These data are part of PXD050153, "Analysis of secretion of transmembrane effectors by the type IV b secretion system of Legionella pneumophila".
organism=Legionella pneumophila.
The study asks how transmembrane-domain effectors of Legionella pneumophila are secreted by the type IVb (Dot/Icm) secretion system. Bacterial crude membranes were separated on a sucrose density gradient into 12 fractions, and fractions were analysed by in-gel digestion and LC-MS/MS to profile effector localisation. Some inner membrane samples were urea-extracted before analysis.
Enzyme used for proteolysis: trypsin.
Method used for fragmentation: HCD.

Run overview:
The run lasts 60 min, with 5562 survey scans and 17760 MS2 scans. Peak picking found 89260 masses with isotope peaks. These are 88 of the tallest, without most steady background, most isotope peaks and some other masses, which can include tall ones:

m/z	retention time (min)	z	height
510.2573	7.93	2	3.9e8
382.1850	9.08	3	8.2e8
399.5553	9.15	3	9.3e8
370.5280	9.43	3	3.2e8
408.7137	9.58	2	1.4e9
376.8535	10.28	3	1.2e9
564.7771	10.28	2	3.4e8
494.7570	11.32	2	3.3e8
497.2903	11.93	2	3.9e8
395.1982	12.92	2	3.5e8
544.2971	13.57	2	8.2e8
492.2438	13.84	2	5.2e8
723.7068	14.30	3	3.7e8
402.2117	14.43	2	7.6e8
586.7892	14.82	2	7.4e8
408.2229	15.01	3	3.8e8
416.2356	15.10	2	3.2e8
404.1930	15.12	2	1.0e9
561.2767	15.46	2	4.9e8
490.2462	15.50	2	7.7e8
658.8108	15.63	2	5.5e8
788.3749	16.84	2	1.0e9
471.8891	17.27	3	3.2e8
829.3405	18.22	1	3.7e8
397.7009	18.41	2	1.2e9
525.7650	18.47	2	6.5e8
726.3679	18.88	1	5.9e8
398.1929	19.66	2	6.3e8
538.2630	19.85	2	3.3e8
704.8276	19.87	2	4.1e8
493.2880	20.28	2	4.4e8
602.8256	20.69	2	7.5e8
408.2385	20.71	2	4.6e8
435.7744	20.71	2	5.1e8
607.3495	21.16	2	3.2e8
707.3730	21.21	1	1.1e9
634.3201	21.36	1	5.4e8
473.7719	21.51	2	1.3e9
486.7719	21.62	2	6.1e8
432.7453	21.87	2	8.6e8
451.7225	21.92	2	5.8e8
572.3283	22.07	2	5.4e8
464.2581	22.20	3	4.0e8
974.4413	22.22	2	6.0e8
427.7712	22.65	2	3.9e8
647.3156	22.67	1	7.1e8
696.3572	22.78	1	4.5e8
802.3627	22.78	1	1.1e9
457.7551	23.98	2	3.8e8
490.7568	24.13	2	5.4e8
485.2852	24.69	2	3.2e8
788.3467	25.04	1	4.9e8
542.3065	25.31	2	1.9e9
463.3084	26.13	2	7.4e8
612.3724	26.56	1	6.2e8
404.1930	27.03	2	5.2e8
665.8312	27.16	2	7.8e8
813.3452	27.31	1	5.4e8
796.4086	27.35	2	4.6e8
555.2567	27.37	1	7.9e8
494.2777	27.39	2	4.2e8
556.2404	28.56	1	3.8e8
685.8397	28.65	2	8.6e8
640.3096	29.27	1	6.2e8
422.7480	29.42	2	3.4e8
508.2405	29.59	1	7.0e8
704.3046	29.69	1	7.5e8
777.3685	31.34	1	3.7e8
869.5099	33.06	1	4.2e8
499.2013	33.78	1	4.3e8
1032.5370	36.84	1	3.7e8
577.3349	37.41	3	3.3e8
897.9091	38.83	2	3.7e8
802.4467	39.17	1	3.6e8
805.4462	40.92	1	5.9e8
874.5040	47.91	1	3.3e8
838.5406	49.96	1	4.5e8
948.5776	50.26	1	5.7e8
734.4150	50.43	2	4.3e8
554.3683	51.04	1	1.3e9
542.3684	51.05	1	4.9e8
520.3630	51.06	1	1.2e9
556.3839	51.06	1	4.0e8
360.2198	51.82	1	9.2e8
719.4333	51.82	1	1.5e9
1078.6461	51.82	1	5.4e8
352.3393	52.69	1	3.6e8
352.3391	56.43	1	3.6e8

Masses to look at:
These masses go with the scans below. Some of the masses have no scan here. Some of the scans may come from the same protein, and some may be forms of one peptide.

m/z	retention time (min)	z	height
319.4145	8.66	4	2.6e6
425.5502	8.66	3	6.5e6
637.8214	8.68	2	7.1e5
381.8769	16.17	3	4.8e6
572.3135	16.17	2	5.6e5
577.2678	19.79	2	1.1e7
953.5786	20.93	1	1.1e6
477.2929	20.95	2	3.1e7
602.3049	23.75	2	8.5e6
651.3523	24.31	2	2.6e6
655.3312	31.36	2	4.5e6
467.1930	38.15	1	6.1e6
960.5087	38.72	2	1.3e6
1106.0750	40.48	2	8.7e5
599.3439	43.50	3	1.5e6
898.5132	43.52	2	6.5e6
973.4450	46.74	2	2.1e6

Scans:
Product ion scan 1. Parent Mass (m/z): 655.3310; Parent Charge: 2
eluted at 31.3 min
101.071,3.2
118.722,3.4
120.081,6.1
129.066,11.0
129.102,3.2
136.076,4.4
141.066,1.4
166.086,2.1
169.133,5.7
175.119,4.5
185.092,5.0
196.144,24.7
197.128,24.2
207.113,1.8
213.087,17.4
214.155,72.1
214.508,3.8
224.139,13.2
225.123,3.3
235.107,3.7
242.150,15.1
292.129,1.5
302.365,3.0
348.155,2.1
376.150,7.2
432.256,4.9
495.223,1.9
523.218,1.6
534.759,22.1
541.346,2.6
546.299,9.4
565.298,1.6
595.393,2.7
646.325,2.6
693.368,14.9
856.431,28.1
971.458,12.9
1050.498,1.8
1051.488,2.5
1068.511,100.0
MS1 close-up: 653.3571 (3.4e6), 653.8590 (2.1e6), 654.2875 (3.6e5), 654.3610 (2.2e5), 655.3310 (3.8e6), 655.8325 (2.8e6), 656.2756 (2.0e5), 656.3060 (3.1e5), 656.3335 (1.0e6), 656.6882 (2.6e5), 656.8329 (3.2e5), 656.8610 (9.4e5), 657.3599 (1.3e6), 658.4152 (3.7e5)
Best hit: QIPDYFNGSIR (0.99)
From: Alpha-2-macroglobulin (JBJ86_02540, A0AAN5T038)
Matched peaks: 1068.511 is y9, 214.155 is a2, 856.431 is y7, 534.759 is y9^2+, 213.087 is PD internal, 242.150 is b2, 693.368 is y6, 224.139 is b2-H2O, 971.458 is y8, 546.299 is y5, 376.150 is PDY internal, 120.081 is imm F, 185.092 is PD-CO internal, 432.256 is y4, 175.119 is y1, 136.076 is imm Y, 225.123 is b2-NH3, 101.071 is a1, 646.325 is precursor-H2O^2+, 1051.488 is y9-NH3, 1050.498 is y9-H2O, 523.218 is PDYF internal

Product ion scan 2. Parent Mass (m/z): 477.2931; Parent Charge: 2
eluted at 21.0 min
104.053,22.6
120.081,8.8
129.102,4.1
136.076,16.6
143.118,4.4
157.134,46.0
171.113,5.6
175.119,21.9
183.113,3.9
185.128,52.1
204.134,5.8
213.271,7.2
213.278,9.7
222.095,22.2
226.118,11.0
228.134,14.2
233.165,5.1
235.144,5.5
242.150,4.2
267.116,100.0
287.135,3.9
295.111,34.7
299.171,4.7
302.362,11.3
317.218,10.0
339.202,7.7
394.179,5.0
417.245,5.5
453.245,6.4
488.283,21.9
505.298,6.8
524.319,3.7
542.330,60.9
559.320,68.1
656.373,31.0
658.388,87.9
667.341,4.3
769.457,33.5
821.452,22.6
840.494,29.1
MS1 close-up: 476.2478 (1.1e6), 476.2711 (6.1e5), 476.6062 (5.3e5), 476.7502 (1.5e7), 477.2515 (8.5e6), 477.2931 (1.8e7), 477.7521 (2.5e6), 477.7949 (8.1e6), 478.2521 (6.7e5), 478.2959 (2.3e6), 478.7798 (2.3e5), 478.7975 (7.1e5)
Best hit: IAINPQLGK (0.99)
From: Alpha-2-macroglobulin (JBJ86_02540, A0AAN5T038)
Matched peaks: 542.330 is y5, 185.128 is b2, 157.134 is a2, 769.457 is y7, 656.373 is y6, 840.494 is y8, 317.218 is y3, 339.202 is PQL internal, 453.245 is INPQ internal, 204.134 is y2, 299.171 is AIN internal, 129.102 is y1-H2O

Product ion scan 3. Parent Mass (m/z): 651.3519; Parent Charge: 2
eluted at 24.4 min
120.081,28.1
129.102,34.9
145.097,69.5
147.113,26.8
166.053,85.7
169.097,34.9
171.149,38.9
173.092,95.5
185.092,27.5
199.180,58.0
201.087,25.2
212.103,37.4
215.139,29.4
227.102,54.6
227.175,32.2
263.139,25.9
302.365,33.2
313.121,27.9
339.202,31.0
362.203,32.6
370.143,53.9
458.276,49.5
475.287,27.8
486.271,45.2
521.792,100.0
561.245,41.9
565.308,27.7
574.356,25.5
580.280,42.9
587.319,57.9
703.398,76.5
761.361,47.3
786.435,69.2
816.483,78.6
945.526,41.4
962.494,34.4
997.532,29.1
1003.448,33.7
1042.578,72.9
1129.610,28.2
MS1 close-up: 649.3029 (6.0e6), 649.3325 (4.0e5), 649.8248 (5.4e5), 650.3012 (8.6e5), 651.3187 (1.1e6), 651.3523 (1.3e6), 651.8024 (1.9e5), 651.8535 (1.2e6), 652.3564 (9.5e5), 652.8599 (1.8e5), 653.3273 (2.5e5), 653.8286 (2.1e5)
Best hit: TASPELEVIGSAK (0.50); or TASPEIEVIGSAK (0.50)
The sequence fits with Ile and with Leu.
From: Alpha-2-macroglobulin (JBJ86_02540, A0AAN5T038)
Matched peaks (first sequence): 521.792 is y10^2+, 173.092 is b2, 816.483 is y8, 703.398 is y7, 1042.578 is y10, 145.097 is a2, 227.102 is PE internal, 945.526 is y9, 129.102 is y1-H2O, 362.203 is y4, 1129.610 is y11, 475.287 is y5, 565.308 is y11^2+, 185.092 is SP internal, 147.113 is y1, 574.356 is y6

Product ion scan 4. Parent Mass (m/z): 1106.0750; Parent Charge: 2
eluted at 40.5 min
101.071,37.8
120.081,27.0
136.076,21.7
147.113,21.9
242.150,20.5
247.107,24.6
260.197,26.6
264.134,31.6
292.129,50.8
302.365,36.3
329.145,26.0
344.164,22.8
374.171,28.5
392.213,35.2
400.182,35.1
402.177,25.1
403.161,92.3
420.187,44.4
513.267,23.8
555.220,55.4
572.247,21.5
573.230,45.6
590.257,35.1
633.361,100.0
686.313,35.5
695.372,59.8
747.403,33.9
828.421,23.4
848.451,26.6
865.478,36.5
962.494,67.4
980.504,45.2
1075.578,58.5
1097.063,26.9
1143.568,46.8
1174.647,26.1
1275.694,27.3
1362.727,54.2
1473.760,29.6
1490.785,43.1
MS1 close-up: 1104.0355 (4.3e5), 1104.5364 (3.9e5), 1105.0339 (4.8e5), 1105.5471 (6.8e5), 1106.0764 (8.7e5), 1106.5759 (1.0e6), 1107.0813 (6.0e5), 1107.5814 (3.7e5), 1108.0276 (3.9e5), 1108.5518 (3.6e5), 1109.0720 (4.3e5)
Best hit: QYQSTIQSTVINTNPFEIK (0.90)
From: Alpha-2-macroglobulin (JBJ86_02540, A0AAN5T038)
Matched peaks: 633.361 is y5, 403.161 is b3-NH3, 962.494 is y8, 1075.578 is y9, 1362.727 is y12, 292.129 is b2, 420.187 is b3, 1490.785 is y13, 101.071 is a1, 590.257 is b5-H2O, 747.403 is y6, 264.134 is a2, 1473.760 is y13-NH3, 374.171 is PFE internal, 1275.694 is y11, 120.081 is imm F, 1097.063 is precursor-H2O^2+, 260.197 is y2, 848.451 is y7, 1174.647 is y10, 402.177 is b3-H2O, 147.113 is y1, 136.076 is imm Y, 242.150 is IQ internal

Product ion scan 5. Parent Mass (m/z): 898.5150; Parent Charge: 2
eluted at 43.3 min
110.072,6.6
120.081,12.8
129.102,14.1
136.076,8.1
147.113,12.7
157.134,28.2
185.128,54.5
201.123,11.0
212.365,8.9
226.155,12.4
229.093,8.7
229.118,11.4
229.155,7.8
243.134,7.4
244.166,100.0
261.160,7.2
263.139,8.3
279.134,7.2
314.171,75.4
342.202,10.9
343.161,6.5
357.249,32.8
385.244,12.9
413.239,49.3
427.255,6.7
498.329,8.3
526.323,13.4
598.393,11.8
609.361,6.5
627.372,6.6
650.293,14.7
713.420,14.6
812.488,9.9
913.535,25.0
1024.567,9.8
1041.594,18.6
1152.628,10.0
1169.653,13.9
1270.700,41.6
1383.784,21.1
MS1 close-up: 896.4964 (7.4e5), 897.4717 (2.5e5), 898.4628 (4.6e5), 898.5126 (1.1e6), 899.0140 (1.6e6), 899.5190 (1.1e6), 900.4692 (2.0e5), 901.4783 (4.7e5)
Best hit: ALEVLTQQTVDQILPK (0.99)
From: Alpha-2-macroglobulin (JBJ86_02540, A0AAN5T038)
Matched peaks: 244.166 is y2, 314.171 is b3, 185.128 is b2, 413.239 is b4, 1270.700 is y11, 357.249 is y3, 157.134 is a2, 913.535 is y8, 1383.784 is y12, 1041.594 is y9, 713.420 is y6, 129.102 is y1-H2O, 1169.653 is y10, 526.323 is b5, 385.244 is a4, 147.113 is y1, 226.155 is y2-H2O, 598.393 is y5, 229.118 is EV internal, 201.123 is TV internal, 342.202 is LEV internal, 1152.628 is y10-NH3, 812.488 is y7, 1024.567 is y9-NH3, 498.329 is a5, 243.134 is LE internal, 627.372 is b6, 343.161 is VDQ internal, 609.361 is b6-H2O

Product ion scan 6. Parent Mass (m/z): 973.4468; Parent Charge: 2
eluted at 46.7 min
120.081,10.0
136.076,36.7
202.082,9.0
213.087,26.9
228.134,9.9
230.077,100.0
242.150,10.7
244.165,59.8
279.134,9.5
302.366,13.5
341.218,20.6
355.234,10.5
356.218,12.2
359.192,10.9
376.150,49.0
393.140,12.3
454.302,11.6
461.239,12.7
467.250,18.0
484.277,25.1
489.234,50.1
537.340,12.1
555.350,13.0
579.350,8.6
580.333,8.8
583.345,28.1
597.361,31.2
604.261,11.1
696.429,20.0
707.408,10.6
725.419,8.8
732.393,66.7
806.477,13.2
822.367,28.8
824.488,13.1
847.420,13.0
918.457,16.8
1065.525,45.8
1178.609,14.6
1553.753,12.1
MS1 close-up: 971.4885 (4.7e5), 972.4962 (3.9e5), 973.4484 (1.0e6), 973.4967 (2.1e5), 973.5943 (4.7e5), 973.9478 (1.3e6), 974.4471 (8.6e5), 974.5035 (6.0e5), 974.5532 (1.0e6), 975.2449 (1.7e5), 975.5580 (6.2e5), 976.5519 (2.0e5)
Best hit: DNYPDYIFADPLYDPK (0.99)
From: Alpha-2-macroglobulin (JBJ86_02540, A0AAN5T038)
Matched peaks: 230.077 is b2, 732.393 is y6, 244.165 is y2, 489.234 is PDYI internal, 376.150 is YPD internal, 1065.525 is y9, 136.076 is imm Y, 213.087 is PD internal, 918.457 is y8, 1178.609 is y10, 847.420 is y7, 393.140 is b3, 1553.753 is y13, 359.192 is y3, 120.081 is imm F, 202.082 is a2

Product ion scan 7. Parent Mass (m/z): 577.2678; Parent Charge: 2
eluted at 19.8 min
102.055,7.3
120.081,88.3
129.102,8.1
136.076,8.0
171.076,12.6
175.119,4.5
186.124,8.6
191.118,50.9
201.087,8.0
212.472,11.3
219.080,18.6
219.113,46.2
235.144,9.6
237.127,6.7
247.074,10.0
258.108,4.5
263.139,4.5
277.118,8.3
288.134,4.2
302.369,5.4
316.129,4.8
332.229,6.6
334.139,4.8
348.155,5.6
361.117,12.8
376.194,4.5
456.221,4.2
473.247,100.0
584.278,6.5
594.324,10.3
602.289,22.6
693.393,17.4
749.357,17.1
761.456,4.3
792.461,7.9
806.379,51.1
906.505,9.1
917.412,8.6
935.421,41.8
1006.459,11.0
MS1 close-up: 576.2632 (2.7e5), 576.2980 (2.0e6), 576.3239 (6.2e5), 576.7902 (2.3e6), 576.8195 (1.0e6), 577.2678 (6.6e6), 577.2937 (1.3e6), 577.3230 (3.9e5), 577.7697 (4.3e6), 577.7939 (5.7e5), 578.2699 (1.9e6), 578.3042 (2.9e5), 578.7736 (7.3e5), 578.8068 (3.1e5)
Best hit: FAEGFEPGSGR (0.99)
From: Alpha-2-macroglobulin (JBJ86_02540, A0AAN5T038)
Matched peaks: 473.247 is y5, 120.081 is imm F, 806.379 is y8, 191.118 is a2, 219.113 is b2, 935.421 is y9, 602.289 is y6, 749.357 is y7, 1006.459 is y10, 917.412 is y9-H2O, 277.118 is FE internal, 201.087 is AE internal, 102.055 is imm E, 237.127 is y5^2+, 584.278 is y6-H2O, 348.155 is b3, 316.129 is EGF-H2O internal, 334.139 is EGF internal, 175.119 is y1, 258.108 is AEG internal, 376.194 is y4, 456.221 is y5-NH3

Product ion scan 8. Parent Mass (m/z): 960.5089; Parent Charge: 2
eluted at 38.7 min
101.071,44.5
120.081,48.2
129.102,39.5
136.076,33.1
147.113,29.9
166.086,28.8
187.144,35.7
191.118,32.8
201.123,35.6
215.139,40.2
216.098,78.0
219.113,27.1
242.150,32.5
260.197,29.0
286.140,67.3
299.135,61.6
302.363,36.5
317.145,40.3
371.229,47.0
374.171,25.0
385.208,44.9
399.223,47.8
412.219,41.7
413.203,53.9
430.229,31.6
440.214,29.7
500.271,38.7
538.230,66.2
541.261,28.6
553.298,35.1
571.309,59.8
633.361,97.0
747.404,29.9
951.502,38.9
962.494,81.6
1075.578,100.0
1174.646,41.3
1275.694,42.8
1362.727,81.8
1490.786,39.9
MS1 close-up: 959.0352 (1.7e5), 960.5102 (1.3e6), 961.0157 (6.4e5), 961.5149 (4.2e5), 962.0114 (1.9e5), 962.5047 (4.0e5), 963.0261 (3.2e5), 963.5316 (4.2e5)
Relative to scan 4, the neutral mass is about 291.13 Da lighter. Shared peaks include that scan's y5, y6, y8, y9, y10, y11, y12 and y13.
Best hit: QSTIQSTVINTNPFEIK (0.99)
From: Alpha-2-macroglobulin (JBJ86_02540, A0AAN5T038)
Matched peaks: 1075.578 is y9, 633.361 is y5, 1362.727 is y12, 962.494 is y8, 216.098 is b2, 299.135 is b3-H2O, 413.203 is b4-NH3, 120.081 is imm F, 371.229 is y3-H2O, 101.071 is a1, 1275.694 is y11, 412.219 is b4-H2O, 1174.646 is y10, 317.145 is b3, 215.139 is TI internal, 1490.786 is y13, 129.102 is y1-H2O, 951.502 is precursor-H2O^2+, 187.144 is TI-CO internal, 201.123 is TV internal, 242.150 is IQ internal, 430.229 is b4, 747.404 is y6, 147.113 is y1, 260.197 is y2, 541.261 is b5-NH3, 374.171 is PFE internal

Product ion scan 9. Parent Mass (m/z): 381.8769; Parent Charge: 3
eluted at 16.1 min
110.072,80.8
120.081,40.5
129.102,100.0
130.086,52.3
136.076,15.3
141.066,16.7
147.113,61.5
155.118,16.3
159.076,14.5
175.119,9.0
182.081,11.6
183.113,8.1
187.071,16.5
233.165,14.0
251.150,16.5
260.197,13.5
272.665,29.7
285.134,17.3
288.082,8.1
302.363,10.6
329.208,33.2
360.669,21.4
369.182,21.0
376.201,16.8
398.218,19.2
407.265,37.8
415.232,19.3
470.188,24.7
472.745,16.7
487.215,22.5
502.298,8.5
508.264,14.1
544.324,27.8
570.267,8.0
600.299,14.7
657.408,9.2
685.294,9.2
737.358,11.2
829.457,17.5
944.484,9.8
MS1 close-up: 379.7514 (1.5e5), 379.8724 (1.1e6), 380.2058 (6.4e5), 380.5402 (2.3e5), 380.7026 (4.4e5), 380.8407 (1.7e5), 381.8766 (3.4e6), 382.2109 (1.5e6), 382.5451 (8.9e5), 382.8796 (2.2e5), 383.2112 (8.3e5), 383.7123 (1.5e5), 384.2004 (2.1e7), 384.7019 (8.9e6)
Best hit: KADGDLHFIK (0.99)
From: Alpha-2-macroglobulin (JBJ86_02540, A0AAN5T038)
Matched peaks: 129.102 is y1-H2O, 110.072 is imm H, 147.113 is y1, 130.086 is y1-NH3, 120.081 is imm F, 407.265 is y3, 329.208 is y5^2+, 272.665 is y4^2+, 544.324 is y4, 470.188 is b5-NH3, 487.215 is b5, 360.669 is b7-NH3^2+, 369.182 is b7^2+, 415.232 is y7^2+, 398.218 is LHF internal, 829.457 is y7, 285.134 is HF internal, 376.201 is precursor-NH3^3+, 472.745 is y8^2+, 187.071 is AD internal, 251.150 is LH internal, 600.299 is b6, 159.076 is AD-CO internal, 508.264 is y9^2+, 260.197 is y2, 737.358 is b7, 944.484 is y8, 657.408 is y5, 288.082 is DGD internal, 183.113 is b2-NH3

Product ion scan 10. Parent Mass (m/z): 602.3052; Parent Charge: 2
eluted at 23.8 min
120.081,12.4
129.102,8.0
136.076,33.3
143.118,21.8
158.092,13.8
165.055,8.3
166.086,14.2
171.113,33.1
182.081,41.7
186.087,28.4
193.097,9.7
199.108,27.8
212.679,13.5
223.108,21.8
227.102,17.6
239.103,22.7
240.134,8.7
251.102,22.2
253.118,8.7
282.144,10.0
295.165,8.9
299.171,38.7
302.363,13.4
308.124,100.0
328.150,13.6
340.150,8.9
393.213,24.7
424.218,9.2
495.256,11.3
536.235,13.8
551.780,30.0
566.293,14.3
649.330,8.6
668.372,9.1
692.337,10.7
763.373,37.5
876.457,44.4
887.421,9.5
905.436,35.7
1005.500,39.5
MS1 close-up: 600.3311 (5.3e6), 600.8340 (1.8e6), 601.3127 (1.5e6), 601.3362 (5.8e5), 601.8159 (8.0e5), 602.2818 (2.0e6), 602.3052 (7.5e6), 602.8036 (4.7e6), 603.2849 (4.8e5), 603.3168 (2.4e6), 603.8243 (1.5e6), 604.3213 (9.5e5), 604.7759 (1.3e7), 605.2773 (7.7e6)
Best hit: TPELARPGESF (0.99)
From: Alpha-2-macroglobulin (JBJ86_02540, A0AAN5T038)
Matched peaks: 876.457 is y8, 1005.500 is y9, 763.373 is y7, 171.113 is a2, 551.780 is y10^2+, 199.108 is b2, 166.086 is y1, 536.235 is y5, 328.150 is b3, 120.081 is imm F, 692.337 is y6, 668.372 is b6, 253.118 is y2

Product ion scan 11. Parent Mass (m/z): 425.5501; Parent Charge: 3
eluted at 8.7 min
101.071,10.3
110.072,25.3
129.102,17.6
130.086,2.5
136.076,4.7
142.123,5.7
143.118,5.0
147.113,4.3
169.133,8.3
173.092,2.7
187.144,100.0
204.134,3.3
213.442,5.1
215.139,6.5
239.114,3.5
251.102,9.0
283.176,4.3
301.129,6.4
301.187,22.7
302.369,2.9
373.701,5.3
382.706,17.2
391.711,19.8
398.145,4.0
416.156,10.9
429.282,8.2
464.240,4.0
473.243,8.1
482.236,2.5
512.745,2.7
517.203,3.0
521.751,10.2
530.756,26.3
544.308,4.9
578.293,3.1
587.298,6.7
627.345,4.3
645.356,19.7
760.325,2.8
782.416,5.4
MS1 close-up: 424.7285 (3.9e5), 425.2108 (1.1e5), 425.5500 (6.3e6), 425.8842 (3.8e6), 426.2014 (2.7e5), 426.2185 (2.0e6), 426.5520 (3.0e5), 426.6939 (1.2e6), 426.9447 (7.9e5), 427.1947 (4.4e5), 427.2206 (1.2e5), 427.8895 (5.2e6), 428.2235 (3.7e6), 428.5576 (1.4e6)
Best hit: TIDYHTDKPGK (0.99)
From: Alpha-2-macroglobulin (JBJ86_02540, A0AAN5T038)
Matched peaks: 187.144 is a2, 530.756 is y9^2+, 110.072 is imm H, 301.187 is y3, 391.711 is y7^2+, 645.356 is y6, 129.102 is y1-H2O, 382.706 is y7-H2O^2+, 416.156 is DYH internal, 521.751 is y9-H2O^2+, 429.282 is y4, 473.243 is y8^2+, 587.298 is y10^2+, 215.139 is b2, 301.129 is YH internal, 782.416 is y7, 544.308 is y5, 136.076 is imm Y, 627.345 is y6-H2O, 147.113 is y1, 283.176 is y3-H2O, 464.240 is y8-H2O^2+, 239.114 is HT internal, 204.134 is y2, 578.293 is y10-H2O^2+, 517.203 is DYHT internal, 130.086 is y1-NH3, 482.236 is HTDK internal

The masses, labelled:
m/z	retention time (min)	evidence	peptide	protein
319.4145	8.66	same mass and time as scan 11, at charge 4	TIDYHTDKPGK	Alpha-2-macroglobulin (A0AAN5T038)
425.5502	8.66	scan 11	TIDYHTDKPGK	Alpha-2-macroglobulin (A0AAN5T038)
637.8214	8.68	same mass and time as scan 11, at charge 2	TIDYHTDKPGK	Alpha-2-macroglobulin (A0AAN5T038)
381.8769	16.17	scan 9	KADGDLHFIK	Alpha-2-macroglobulin (A0AAN5T038)
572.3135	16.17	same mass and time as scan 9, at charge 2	KADGDLHFIK	Alpha-2-macroglobulin (A0AAN5T038)
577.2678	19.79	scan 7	FAEGFEPGSGR	Alpha-2-macroglobulin (A0AAN5T038)
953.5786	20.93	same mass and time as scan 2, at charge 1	IAINPQLGK	Alpha-2-macroglobulin (A0AAN5T038)
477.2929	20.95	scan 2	IAINPQLGK	Alpha-2-macroglobulin (A0AAN5T038)
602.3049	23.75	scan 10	TPELARPGESF	Alpha-2-macroglobulin (A0AAN5T038)
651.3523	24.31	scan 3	TASPELEVIGSAK (I or L uncertain)	Alpha-2-macroglobulin (A0AAN5T038)
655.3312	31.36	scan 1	QIPDYFNGSIR	Alpha-2-macroglobulin (A0AAN5T038)
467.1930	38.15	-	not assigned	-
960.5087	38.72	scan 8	QSTIQSTVINTNPFEIK	Alpha-2-macroglobulin (A0AAN5T038)
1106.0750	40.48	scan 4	QYQSTIQSTVINTNPFEIK	Alpha-2-macroglobulin (A0AAN5T038)
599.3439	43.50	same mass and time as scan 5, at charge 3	ALEVLTQQTVDQILPK	Alpha-2-macroglobulin (A0AAN5T038)
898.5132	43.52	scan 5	ALEVLTQQTVDQILPK	Alpha-2-macroglobulin (A0AAN5T038)
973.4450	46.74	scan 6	DNYPDYIFADPLYDPK	Alpha-2-macroglobulin (A0AAN5T038)

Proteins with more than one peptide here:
- Scans 1, 2, 3, 4, 5, 6, 7, 8, 9, 10 and 11: 11 peptides of Alpha-2-macroglobulin (JBJ86_02540, A0AAN5T038). These scans cover residues 850-865, 905-915, 935-944, 954-962, 990-1008, 1162-1183, 1213-1228, 1281-1291 and 1355-1367 of its 1921 residues.